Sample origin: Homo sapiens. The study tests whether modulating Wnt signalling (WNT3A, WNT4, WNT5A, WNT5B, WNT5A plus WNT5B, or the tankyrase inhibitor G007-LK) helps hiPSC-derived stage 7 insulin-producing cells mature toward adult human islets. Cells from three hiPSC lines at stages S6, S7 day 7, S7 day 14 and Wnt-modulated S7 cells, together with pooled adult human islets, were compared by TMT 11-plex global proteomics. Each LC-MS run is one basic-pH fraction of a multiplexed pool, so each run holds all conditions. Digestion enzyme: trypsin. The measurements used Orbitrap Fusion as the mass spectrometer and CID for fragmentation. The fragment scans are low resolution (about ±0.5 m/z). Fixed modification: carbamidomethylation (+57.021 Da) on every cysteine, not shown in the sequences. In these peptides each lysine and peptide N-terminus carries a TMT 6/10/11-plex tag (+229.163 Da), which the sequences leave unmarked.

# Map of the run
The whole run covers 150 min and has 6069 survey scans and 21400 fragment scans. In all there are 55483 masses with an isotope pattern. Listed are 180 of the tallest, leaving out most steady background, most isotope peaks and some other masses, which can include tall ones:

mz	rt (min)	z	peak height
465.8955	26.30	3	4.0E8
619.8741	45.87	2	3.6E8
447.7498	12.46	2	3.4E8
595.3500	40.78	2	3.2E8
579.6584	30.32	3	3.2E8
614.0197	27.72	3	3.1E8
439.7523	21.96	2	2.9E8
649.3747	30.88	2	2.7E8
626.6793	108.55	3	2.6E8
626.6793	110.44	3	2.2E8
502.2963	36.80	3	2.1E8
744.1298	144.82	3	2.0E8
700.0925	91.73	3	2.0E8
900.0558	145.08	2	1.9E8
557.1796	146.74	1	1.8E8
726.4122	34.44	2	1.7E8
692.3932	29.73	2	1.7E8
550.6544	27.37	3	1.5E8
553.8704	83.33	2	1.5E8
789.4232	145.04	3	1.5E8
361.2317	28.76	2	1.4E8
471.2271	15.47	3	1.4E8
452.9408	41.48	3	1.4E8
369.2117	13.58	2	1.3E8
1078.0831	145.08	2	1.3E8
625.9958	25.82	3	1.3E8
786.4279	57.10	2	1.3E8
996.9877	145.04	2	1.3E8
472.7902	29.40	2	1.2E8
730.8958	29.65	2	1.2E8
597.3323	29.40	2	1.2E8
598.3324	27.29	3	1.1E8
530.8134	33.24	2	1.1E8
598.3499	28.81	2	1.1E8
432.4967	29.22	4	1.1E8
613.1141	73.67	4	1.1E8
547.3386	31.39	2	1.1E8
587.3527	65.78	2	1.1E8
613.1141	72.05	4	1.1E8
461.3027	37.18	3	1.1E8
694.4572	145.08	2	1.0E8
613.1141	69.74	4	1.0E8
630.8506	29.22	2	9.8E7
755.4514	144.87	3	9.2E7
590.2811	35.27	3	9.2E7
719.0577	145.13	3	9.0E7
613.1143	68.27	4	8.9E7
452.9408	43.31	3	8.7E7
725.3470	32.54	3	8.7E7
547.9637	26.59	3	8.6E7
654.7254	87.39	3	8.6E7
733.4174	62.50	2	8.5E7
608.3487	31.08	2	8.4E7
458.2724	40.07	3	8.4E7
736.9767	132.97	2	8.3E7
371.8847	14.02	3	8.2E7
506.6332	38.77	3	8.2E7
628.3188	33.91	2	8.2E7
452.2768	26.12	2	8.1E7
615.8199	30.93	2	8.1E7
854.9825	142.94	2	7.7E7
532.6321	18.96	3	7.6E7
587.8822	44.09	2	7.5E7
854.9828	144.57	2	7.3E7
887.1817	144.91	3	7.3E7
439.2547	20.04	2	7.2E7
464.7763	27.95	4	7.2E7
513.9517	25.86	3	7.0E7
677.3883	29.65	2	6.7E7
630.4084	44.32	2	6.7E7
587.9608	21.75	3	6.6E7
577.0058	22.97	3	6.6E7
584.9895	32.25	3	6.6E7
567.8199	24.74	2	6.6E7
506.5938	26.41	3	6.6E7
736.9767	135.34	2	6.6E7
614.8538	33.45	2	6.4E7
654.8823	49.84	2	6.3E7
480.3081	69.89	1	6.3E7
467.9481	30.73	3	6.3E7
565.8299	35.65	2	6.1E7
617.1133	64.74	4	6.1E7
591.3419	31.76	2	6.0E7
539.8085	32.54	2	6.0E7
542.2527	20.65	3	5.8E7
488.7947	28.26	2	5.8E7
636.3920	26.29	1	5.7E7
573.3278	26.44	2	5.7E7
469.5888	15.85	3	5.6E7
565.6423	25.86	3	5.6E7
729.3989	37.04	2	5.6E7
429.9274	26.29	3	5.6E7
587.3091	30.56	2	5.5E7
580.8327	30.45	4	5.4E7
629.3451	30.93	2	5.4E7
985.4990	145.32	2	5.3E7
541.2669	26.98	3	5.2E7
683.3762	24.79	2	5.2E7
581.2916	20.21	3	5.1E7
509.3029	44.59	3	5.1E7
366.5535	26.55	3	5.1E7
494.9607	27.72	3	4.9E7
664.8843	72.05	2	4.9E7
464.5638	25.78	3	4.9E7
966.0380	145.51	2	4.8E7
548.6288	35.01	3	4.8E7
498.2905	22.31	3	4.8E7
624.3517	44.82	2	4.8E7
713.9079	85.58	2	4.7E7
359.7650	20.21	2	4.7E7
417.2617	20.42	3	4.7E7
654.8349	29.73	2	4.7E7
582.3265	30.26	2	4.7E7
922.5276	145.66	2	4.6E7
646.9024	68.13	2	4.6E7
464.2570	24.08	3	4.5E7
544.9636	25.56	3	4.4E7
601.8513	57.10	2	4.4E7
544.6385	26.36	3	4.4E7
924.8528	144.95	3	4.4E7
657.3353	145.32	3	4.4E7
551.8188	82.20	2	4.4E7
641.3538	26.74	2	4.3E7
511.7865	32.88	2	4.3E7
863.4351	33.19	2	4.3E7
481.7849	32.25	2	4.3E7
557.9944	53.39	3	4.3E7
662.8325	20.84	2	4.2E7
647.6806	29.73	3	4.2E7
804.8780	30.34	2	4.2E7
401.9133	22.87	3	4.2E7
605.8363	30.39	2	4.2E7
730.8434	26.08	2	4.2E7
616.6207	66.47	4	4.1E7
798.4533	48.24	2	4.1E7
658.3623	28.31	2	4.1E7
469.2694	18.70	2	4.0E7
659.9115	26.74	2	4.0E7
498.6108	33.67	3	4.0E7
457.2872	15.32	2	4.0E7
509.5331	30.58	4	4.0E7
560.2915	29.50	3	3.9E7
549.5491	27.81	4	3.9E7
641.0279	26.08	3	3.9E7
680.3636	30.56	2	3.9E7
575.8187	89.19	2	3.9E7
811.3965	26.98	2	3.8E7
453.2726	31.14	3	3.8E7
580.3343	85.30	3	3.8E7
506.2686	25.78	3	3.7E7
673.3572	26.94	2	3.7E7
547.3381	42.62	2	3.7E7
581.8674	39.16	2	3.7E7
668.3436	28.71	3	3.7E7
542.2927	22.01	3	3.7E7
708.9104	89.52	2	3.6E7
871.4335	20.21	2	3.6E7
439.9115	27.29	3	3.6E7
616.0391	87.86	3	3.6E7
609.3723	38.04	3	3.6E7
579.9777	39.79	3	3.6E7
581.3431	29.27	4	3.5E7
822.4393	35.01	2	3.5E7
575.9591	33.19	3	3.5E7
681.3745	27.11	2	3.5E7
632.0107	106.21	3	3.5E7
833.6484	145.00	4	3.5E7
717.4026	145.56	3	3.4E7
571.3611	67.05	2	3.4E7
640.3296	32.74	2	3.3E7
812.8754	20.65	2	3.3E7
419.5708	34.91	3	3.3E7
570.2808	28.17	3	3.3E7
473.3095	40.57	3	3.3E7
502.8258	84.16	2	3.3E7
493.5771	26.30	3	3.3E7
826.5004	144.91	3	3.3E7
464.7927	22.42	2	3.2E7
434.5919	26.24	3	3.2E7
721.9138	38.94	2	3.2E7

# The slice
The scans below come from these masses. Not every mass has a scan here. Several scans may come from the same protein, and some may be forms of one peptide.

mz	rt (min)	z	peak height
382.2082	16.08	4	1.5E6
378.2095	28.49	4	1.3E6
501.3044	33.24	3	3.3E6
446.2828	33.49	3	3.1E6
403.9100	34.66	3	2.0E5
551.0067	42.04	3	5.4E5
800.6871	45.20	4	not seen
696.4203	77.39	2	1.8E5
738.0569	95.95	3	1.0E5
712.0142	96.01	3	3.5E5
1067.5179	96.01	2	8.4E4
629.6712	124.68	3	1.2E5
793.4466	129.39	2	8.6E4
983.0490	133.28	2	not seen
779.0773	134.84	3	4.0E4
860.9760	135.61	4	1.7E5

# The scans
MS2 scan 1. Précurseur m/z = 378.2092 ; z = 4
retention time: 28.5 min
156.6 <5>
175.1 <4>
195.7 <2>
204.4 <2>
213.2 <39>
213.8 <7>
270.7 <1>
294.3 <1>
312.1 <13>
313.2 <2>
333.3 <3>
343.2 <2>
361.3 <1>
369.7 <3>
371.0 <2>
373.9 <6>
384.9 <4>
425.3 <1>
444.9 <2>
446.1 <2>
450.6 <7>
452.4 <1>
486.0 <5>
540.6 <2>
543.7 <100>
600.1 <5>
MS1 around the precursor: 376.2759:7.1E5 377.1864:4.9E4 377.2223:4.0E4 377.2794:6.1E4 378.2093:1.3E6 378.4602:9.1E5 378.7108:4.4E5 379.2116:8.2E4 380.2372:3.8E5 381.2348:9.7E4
Putative peptide: GRVPEMADLHR [very strong]
Assigned peaks: {"543.7": "b8^2", "213.2": "y3^2", "312.1": "y2", "373.9": "prec-H2O^4", "486.0": "b7^2", "600.1": "b9^2", "156.6": "y2^2", "175.1": "y1", "384.9": "b5^2"}

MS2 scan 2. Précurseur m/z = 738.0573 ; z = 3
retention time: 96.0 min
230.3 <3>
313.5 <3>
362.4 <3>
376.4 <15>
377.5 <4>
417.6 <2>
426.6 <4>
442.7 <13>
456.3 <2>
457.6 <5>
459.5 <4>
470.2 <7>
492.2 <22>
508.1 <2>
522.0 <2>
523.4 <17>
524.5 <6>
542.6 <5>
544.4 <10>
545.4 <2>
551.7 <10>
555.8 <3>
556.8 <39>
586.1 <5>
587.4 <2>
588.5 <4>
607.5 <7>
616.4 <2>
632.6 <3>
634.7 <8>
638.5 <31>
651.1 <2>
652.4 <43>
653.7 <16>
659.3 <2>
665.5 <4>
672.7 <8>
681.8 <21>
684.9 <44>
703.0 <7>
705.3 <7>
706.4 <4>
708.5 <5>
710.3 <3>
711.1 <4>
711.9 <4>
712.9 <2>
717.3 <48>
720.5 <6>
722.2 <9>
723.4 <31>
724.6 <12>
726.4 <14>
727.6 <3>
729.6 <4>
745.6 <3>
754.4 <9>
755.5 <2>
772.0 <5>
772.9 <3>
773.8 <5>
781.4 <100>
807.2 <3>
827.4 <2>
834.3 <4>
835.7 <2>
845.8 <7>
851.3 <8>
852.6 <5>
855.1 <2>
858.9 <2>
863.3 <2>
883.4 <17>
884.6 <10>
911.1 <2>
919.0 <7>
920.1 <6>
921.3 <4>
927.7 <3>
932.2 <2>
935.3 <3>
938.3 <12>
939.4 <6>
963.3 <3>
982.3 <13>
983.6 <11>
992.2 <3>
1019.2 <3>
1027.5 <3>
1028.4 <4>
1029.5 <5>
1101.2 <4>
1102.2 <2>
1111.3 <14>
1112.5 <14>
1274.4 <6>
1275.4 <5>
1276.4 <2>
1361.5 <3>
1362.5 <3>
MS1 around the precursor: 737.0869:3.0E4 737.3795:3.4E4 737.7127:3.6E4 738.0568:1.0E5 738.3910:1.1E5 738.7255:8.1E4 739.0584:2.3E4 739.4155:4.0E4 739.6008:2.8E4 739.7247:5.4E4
Putative peptide: NISPIEVEYSQAEM(ox)K [very strong]
Assigned peaks: {"781.4": "b12^2", "652.4": "y3", "556.8": "b8^2", "723.4": "y4", "492.2": "b7^2", "681.8": "b10^2", "883.4": "b6", "523.4": "y2", "376.4": "y1", "726.4": "a5", "938.3": "y6", "724.6": "y4 13C", "551.7": "y7^2", "544.4": "b3", "754.4": "b5", "672.7": "b10-H2O^2 or b10-NH3^2", "851.3": "y5", "524.5": "y2 13C", "939.4": "y6 13C", "377.5": "y1 13C", "665.5": "y9^2", "755.5": "b5 13C", "545.4": "b3 13C"}

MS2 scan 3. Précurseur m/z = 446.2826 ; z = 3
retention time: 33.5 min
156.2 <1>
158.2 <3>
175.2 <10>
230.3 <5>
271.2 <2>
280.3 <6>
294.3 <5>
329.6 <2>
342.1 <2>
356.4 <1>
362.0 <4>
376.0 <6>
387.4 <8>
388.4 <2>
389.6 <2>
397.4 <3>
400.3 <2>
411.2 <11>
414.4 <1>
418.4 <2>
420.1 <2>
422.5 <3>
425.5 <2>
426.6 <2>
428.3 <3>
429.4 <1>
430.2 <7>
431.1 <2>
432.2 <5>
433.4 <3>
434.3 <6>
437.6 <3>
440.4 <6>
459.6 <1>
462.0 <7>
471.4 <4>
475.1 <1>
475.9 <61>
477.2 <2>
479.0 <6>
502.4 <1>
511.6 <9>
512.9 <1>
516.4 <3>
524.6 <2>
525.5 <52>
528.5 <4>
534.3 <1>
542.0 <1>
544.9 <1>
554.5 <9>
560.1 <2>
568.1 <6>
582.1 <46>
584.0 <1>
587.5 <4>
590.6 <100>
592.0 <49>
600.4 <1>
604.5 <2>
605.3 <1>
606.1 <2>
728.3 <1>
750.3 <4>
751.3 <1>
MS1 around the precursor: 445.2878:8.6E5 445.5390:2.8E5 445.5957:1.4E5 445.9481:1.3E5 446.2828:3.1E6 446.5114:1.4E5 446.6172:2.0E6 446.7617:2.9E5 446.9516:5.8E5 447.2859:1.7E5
Putative peptide: KYAEVLR [very strong]
Assigned peaks: {"475.9": "b4^2", "525.5": "b5^2", "582.1": "b6^2", "411.2": "b3^2", "175.2": "y1", "387.4": "y3", "388.4": "y3 13C"}

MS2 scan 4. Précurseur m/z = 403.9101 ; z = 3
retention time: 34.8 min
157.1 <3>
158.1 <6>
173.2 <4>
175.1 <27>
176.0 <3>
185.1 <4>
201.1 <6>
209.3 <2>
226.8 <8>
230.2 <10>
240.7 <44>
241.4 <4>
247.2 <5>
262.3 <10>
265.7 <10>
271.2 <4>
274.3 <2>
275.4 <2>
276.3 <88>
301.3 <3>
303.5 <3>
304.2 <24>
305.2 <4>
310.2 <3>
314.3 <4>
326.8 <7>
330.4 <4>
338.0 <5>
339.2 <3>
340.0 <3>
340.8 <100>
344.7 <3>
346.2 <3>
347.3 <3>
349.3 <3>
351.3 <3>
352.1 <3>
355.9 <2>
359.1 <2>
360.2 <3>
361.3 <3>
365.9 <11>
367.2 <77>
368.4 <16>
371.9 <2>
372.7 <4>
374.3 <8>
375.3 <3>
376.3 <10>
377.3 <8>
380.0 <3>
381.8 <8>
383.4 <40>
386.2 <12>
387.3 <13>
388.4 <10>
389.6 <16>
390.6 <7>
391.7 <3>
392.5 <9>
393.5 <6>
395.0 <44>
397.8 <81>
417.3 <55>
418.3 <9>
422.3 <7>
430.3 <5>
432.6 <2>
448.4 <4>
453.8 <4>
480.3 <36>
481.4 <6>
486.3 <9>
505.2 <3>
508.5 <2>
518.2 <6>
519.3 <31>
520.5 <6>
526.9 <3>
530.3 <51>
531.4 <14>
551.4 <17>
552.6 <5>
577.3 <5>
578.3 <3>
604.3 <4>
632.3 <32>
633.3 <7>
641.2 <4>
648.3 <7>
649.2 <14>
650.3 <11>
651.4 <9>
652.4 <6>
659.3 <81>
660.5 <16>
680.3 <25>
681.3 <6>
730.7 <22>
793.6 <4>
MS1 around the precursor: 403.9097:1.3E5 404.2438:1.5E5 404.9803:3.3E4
Putative peptide: HIAEIIER [very strong]
Assigned peaks: {"340.8": "b4^2", "276.3": "b3^2", "659.3": "y5", "367.2": "b1", "417.3": "y3", "530.3": "y4", "240.7": "b2^2", "480.3": "b2", "175.1": "y1", "304.2": "y2", "551.4": "b3", "660.5": "y5 13C", "368.4": "b1 13C", "531.4": "y4 13C", "365.9": "y6^2", "265.7": "y4^2", "418.3": "y3 13C", "481.4": "b2 13C"}

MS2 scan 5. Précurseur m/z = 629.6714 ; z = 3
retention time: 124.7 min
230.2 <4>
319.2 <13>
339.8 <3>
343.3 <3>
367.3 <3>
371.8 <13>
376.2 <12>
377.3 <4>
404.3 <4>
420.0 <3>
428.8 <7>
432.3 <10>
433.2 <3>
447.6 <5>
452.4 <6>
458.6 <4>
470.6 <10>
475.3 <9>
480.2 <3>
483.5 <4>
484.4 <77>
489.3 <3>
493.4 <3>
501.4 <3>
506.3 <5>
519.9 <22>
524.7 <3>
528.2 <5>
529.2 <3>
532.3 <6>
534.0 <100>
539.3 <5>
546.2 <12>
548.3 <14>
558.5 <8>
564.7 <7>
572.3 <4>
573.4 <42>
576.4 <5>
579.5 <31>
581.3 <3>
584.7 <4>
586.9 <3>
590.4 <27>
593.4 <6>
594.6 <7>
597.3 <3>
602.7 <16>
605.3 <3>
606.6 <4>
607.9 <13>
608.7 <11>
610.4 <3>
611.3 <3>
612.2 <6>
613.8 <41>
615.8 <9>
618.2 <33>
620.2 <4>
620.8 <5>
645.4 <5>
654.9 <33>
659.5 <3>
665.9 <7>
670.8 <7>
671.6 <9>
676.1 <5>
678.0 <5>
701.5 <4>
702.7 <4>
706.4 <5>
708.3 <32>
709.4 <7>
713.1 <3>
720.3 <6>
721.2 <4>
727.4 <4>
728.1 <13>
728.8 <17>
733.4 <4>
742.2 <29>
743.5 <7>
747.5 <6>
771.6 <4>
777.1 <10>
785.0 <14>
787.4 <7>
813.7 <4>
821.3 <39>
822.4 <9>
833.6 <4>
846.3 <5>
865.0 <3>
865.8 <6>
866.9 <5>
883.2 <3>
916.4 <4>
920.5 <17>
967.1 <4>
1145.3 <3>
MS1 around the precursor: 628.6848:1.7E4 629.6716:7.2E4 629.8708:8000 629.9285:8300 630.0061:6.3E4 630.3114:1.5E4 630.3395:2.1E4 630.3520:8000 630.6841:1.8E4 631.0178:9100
Putative peptide: HLM(ox)DPQVLEFLGSR [very strong]
Assigned peaks: {"534.0": "b7^2", "484.4": "b6^2", "573.4": "y10^2", "821.3": "y7", "654.9": "b9^2", "708.3": "y6", "579.5": "y5", "742.2": "b4", "590.4": "b8^2", "920.5": "y8", "728.8": "b10^2", "785.0": "b11^2", "371.8": "b4^2", "319.2": "y3", "432.3": "y4", "822.4": "y7 13C", "709.4": "y6 13C", "480.2": "b2", "367.3": "b1", "433.2": "y4 13C"}

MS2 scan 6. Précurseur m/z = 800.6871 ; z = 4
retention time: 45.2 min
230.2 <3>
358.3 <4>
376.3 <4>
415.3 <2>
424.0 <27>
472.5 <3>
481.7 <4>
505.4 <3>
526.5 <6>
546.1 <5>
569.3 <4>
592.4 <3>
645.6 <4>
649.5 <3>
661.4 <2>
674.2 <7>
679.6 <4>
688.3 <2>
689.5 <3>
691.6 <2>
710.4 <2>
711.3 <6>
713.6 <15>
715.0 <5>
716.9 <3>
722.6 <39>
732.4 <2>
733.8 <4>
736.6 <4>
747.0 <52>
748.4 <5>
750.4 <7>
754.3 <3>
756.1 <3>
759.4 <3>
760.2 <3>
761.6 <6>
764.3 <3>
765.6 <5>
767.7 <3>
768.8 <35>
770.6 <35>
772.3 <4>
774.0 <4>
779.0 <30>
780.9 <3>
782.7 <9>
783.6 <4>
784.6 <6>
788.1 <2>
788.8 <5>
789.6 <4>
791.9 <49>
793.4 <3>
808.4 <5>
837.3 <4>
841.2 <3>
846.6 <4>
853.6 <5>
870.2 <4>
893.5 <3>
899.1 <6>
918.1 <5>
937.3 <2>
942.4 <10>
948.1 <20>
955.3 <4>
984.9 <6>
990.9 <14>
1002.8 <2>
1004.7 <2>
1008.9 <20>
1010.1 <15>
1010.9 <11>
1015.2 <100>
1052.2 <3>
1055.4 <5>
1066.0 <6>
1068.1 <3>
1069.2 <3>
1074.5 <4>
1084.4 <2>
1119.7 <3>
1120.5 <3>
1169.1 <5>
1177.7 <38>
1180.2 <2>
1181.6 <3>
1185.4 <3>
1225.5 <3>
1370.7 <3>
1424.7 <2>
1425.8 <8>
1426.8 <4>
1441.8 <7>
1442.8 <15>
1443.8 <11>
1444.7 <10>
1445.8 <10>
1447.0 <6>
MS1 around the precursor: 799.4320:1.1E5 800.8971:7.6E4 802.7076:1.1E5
Putative peptide: QFSSASSQQGQEEKEEDLKK [very strong]
Assigned peaks: {"1177.7": "b17^2", "424.0": "y3^2", "948.1": "y19^3", "990.9": "b14^2", "942.4": "b19^3 or y19-H2O^3", "782.7": "y14-H2O^3", "750.4": "b5", "376.3": "y1", "846.6": "y3", "505.4": "b2", "592.4": "b3", "732.4": "b5-H2O"}

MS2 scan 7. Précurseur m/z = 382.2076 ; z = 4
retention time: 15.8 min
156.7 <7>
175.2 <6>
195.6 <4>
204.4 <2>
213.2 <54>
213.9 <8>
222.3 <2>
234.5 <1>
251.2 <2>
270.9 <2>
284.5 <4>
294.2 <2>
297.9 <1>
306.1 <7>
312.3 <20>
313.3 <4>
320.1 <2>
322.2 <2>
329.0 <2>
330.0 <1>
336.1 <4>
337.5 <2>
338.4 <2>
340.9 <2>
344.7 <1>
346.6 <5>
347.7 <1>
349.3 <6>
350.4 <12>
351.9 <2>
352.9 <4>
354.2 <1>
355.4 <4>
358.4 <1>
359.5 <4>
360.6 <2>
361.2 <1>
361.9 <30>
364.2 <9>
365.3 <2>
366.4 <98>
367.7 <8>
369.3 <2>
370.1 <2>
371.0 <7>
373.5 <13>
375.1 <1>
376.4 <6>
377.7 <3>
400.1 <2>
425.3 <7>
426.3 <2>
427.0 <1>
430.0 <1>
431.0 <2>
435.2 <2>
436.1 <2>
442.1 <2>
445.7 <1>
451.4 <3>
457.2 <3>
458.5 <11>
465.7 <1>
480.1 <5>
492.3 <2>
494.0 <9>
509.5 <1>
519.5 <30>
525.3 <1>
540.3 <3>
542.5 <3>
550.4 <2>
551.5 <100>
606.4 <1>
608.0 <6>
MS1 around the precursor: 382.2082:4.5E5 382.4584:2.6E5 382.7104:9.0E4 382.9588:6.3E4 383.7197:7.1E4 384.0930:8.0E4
Against scan 1, the neutral mass is about 15.99 Da heavier. The peaks in common include that scan's y1, y2 and y3^2. Moved by the same mass, divided by the ion's charge: scan 1's b7^2 to 494.0, b8^2 to 551.5.
Putative peptide: GRVPEM(ox)ADLHR [very strong]
Assigned peaks: {"551.5": "b8^2", "213.2": "y3^2", "361.9": "y9^3", "312.3": "y2", "458.5": "b6^2", "494.0": "b7^2", "175.2": "y1", "540.3": "y4"}

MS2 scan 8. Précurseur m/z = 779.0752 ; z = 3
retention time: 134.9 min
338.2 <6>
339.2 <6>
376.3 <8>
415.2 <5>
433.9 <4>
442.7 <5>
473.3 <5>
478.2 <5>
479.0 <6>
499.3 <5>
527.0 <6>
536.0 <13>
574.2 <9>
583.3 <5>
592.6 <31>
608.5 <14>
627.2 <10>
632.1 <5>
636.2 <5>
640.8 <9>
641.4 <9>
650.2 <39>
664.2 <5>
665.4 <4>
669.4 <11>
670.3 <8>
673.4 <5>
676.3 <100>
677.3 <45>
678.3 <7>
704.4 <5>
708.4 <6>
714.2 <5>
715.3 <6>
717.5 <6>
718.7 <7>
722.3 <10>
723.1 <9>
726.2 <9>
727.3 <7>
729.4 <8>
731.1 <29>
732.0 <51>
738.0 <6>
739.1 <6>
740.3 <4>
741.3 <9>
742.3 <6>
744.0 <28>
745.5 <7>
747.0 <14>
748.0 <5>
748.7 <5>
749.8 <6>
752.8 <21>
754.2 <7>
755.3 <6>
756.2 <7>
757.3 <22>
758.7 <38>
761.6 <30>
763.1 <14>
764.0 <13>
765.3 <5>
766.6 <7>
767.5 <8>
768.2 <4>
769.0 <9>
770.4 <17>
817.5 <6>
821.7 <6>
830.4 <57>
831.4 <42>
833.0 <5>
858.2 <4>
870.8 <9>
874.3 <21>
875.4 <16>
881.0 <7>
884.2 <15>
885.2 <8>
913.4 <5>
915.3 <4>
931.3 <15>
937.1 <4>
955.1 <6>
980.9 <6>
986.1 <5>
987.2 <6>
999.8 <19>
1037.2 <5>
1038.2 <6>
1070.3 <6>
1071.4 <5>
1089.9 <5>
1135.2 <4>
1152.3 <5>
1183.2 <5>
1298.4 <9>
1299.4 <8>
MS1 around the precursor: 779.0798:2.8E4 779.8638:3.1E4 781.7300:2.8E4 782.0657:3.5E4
Putative peptide: SGPPTSQADLDYVVPQIYR [very strong]
Assigned peaks: {"676.3": "y5", "830.4": "b14^2", "677.3": "y5 13C", "650.2": "b11^2", "592.6": "b10^2", "731.1": "b12^2", "757.3": "y6-H2O", "874.3": "y7", "999.8": "b17^2", "884.2": "b7 or y15^2", "536.0": "b9^2", "669.4": "b5", "722.3": "b12-H2O^2", "1298.4": "b11", "726.2": "y12^2", "640.8": "b11-H2O^2", "1299.4": "b11 13C", "756.2": "b6", "338.2": "y2", "1070.3": "b9", "1071.4": "b9 13C"}

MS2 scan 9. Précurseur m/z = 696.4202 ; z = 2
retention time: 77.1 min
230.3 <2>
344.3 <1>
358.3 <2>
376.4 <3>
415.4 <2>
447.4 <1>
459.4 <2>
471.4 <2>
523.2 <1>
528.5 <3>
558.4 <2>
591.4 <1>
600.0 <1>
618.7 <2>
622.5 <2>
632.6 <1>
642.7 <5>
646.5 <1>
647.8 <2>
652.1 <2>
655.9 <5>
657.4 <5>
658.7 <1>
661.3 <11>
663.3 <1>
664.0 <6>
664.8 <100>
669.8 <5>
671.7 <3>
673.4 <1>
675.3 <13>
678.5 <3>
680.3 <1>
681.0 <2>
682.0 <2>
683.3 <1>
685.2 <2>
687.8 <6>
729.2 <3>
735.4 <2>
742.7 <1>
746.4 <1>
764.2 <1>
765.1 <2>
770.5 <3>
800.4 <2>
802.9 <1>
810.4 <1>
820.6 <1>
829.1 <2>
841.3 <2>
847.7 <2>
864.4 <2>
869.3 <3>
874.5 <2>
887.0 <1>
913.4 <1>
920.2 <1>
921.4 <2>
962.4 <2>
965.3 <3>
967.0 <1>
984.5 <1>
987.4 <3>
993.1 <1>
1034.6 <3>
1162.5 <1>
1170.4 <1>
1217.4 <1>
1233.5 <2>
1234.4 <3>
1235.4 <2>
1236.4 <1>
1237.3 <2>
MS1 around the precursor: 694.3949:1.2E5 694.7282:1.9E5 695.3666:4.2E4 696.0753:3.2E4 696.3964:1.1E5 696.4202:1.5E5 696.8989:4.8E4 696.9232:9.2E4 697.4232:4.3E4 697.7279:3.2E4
Putative peptide: NALEIVM(ox)K [strong]
Assigned peaks: {"657.4": "b4", "770.5": "b5", "376.4": "y1", "528.5": "b3", "864.4": "y5"}

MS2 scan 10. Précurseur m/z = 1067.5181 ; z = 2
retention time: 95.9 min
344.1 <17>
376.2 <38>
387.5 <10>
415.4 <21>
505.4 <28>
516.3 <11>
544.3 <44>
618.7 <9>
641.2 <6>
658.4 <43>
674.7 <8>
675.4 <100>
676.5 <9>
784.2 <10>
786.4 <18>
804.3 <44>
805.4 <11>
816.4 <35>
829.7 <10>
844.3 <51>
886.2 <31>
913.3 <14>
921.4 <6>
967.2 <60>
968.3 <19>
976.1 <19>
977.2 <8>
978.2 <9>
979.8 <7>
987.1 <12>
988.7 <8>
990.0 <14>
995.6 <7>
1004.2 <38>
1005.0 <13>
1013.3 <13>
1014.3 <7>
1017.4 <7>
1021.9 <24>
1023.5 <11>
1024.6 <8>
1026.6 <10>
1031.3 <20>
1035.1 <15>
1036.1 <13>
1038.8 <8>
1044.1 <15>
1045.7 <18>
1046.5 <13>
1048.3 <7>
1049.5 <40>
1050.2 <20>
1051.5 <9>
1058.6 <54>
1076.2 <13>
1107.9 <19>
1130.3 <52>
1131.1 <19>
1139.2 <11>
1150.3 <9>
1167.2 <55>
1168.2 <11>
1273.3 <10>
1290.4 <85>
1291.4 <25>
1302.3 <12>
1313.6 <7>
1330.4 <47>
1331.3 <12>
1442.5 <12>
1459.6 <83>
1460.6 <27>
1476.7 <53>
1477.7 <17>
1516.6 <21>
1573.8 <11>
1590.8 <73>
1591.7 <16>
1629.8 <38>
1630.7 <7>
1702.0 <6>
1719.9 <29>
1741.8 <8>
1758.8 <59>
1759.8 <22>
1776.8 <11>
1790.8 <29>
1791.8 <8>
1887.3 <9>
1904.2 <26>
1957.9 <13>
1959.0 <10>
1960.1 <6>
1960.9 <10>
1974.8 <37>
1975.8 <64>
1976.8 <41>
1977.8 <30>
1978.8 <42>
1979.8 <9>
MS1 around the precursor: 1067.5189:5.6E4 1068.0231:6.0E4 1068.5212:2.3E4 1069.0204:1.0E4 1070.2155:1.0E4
Putative peptide: NAENWCYYEGLEK [very strong]
Assigned peaks: {"675.4": "y4", "1290.4": "y8", "1459.6": "b9", "1590.8": "y10", "967.2": "y6", "1758.8": "b12", "1167.2": "b7", "1058.6": "prec-H2O^2", "1476.7": "y9", "1130.3": "y7", "844.3": "b5", "1330.4": "b8", "544.3": "b3", "804.3": "y5", "658.4": "b4", "1004.2": "b6", "1629.8": "b11", "376.2": "y1", "816.4": "a5", "1790.8": "y12", "1719.9": "y11", "505.4": "y2", "1460.6": "b9 13C", "1291.4": "y8 13C", "1759.8": "b12 13C", "415.4": "b2", "1516.6": "b10", "968.3": "y6 13C", "1131.1": "y7 13C", "786.4": "y5-H2O", "1477.7": "y9 13C", "344.1": "b1", "1591.7": "y10 13C", "1005.0": "b6 13C", "1331.3": "b8 13C", "1442.5": "b9-NH3", "805.4": "y5 13C", "516.3": "a3", "1168.2": "b7 13C", "676.5": "y4 13C", "1150.3": "b7-NH3", "1791.8": "y12 13C", "1741.8": "b12-NH3", "1313.6": "b8-NH3", "1630.7": "b11 13C", "641.2": "b4-NH3"}

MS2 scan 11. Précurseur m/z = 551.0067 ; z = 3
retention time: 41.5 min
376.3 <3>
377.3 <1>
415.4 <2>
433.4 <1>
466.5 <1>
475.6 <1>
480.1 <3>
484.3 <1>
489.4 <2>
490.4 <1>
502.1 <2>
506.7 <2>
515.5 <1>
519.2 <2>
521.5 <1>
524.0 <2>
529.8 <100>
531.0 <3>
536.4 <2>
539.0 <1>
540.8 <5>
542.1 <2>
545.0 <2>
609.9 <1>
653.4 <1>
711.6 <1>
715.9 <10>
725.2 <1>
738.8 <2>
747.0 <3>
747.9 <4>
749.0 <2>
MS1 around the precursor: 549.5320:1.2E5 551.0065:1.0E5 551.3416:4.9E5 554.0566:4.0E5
Putative peptide: LKEEM(ox)LGK [strong]
Assigned peaks: {"480.1": "b4^2", "376.3": "y1"}

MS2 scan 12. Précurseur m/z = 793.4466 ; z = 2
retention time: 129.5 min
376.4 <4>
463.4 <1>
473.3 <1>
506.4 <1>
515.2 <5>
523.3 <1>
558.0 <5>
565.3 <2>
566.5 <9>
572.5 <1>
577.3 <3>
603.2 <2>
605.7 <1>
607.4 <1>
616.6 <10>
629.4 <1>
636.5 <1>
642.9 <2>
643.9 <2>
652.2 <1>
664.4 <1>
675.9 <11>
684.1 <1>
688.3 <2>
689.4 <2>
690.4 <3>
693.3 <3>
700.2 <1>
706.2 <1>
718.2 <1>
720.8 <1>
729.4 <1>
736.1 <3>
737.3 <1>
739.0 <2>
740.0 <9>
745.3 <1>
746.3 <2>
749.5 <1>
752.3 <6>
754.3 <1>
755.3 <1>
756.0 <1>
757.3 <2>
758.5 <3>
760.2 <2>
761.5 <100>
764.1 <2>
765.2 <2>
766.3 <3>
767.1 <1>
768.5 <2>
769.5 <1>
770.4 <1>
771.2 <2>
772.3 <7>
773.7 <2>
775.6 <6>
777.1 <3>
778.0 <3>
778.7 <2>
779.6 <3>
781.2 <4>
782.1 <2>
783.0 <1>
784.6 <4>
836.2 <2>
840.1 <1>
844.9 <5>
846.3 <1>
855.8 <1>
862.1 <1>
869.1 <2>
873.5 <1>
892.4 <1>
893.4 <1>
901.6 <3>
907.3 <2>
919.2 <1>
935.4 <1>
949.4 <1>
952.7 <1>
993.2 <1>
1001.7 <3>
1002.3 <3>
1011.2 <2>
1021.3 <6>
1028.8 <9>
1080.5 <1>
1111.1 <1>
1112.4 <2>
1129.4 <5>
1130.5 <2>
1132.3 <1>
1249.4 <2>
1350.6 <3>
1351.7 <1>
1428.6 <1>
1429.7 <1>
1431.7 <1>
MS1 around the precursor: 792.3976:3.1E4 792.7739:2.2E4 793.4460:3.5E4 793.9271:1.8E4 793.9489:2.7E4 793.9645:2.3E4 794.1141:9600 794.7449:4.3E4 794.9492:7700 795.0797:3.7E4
Putative peptide: GTLGGMFGM(ox)LK [strong]
Assigned peaks: {"1028.8": "y7", "784.6": "prec-H2O^2", "376.4": "y1", "693.3": "y4"}

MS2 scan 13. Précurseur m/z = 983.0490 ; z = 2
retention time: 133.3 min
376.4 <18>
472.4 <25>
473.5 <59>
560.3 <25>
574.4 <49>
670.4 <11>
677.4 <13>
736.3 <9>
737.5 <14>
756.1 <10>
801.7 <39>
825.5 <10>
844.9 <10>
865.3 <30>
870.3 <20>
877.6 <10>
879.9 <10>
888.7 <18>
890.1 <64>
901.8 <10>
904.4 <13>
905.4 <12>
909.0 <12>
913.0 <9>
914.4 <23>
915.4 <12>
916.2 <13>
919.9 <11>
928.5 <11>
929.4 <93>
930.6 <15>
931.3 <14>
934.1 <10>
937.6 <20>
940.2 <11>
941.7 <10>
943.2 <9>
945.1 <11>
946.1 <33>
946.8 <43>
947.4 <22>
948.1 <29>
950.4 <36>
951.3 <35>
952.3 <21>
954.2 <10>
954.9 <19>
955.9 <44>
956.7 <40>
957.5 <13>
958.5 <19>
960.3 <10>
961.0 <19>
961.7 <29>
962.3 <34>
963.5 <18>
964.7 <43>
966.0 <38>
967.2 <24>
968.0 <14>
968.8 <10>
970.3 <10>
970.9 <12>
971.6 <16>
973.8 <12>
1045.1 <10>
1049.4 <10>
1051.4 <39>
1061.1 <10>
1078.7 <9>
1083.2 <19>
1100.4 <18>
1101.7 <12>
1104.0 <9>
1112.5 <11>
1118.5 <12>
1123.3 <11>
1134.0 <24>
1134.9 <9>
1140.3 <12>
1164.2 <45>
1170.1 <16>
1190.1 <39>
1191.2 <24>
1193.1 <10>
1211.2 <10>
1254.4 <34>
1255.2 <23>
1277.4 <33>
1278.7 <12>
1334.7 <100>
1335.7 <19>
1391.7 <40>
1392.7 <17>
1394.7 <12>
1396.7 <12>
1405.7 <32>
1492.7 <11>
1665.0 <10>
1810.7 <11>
Putative peptide: ASADYQWLLQSPK [very strong]
Assigned peaks: {"473.5": "y2", "574.4": "b4", "1391.7": "y9", "1051.4": "b7", "801.7": "y5", "1277.4": "b9", "1405.7": "b10", "865.3": "b6", "560.3": "y3", "914.4": "y6", "376.4": "y1", "1392.7": "y9 13C", "915.4": "y6 13C", "1492.7": "b11", "1665.0": "y12"}

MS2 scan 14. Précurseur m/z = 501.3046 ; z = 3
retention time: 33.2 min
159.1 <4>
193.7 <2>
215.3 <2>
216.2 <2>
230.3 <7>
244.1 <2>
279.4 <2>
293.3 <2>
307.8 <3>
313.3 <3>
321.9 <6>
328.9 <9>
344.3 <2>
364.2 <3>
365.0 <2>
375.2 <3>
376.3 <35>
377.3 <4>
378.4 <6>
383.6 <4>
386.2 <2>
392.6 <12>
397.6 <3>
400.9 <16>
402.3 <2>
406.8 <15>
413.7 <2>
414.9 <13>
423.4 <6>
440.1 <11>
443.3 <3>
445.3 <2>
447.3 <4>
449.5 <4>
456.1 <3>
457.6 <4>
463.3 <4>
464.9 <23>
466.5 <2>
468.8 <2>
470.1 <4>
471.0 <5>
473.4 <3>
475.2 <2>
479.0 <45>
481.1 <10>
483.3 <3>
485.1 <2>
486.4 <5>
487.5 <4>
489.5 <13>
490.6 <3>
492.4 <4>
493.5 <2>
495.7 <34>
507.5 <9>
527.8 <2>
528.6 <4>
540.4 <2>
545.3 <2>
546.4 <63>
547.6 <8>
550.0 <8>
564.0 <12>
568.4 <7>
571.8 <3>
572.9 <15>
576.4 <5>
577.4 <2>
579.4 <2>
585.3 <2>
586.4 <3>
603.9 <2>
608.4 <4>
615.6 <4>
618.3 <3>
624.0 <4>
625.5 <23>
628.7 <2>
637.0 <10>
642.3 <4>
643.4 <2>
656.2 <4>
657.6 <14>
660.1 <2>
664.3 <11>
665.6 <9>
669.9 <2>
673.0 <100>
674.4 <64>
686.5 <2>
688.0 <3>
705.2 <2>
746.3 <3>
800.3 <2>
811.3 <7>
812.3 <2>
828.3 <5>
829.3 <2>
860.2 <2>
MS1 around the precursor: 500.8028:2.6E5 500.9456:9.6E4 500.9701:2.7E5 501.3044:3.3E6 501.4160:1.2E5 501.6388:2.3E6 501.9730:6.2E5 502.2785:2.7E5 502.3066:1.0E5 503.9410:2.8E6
Putative peptide: RAQGWQGLK [very strong]
Assigned peaks: {"674.4": "y4", "546.4": "y3", "479.0": "b6^2", "376.3": "y1", "495.7": "prec-H2O^3", "414.9": "b5^2", "489.5": "y2", "564.0": "b8^2", "507.5": "b7^2", "547.6": "y3 13C", "159.1": "imm. W", "377.3": "y1 13C", "642.3": "b4", "490.6": "y2 13C", "585.3": "b3"}

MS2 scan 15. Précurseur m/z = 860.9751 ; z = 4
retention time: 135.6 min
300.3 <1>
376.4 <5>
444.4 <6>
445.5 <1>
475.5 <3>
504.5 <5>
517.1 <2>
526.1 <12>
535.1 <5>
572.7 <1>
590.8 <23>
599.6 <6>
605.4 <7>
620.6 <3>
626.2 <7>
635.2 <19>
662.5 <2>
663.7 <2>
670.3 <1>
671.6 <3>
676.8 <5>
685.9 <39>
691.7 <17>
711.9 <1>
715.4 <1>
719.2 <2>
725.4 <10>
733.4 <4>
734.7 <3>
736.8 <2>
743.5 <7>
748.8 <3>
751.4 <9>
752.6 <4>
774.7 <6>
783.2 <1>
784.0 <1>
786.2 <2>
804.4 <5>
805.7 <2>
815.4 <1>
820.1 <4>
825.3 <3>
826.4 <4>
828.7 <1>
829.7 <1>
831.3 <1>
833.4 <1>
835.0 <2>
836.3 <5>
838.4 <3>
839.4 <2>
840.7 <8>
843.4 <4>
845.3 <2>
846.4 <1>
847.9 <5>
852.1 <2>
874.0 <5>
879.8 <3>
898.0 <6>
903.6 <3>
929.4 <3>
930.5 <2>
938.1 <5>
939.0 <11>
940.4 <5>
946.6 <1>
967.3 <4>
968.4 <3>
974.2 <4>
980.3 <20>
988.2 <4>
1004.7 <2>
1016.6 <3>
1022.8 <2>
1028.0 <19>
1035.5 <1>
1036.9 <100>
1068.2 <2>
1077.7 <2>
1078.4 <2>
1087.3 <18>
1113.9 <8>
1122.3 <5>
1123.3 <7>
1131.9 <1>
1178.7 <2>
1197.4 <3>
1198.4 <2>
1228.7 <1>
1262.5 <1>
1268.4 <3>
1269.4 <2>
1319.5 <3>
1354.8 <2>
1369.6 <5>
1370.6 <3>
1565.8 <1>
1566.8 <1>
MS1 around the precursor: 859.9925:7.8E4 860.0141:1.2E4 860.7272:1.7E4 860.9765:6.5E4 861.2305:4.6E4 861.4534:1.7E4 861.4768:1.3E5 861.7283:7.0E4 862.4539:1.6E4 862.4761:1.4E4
Putative peptide: DVPPLSETEATPVPIKDM(ox)EIAQTQK [very strong]
Assigned peaks: {"1036.9": "y14^2", "635.2": "b10^2", "1028.0": "y14-NH3^2 or y14-H2O^2", "1087.3": "y15^2", "691.7": "y14^3", "939.0": "y12^2", "751.4": "b5", "605.4": "y3", "444.4": "b2", "804.4": "y5", "1369.6": "b11", "504.5": "y2", "988.2": "y13^2", "838.4": "b6", "1370.6": "b11 13C", "839.4": "b6 13C", "445.5": "b2 13C"}

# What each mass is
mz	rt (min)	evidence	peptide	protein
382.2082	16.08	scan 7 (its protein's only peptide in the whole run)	GRVPEM(ox)ADLHR	SKIC2 (rests on one peptide)
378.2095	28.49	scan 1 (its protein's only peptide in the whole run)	GRVPEMADLHR	SKIC2 (rests on one peptide)
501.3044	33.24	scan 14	RAQGWQGLK	PPID
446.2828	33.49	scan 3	KYAEVLR	PPID
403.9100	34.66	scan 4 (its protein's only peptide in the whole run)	HIAEIIER	IFT70B (or a close relative) (rests on one peptide)
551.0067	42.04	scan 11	LKEEM(ox)LGK	TTC1
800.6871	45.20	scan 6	QFSSASSQQGQEEKEEDLKK	EIF2B3
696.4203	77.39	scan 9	NALEIVM(ox)K	SBNO1
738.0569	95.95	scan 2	NISPIEVEYSQAEM(ox)K	RTL1
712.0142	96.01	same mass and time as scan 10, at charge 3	NAENWCYYEGLEK	NAA16
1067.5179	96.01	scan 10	NAENWCYYEGLEK	NAA16
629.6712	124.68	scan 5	HLM(ox)DPQVLEFLGSR	RTL1
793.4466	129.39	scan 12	GTLGGMFGM(ox)LK	SRPRA
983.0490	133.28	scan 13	ASADYQWLLQSPK	PIGO
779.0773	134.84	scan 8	SGPPTSQADLDYVVPQIYR	PIGO
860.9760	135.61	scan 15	DVPPLSETEATPVPIKDM(ox)EIAQTQK	MAP4

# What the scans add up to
- Scans 2 and 5: 2 peptides of Retrotransposon-like protein 1 (RTL1, A6NKG5). These scans cover residues 909-923 and 1282-1295 of its 1358 residues.
- Scans 3 and 14: 2 peptides of Peptidyl-prolyl cis-trans isomerase D (PPID, Q08752). These scans cover residues 245-251 and 313-321 of its 370 residues.
- Scans 8 and 13: 2 peptides of GPI ethanolamine phosphate transferase 3, catalytic subunit (PIGO, Q8TEQ8). These scans cover residues 403-415 and 784-802 of its 1089 residues.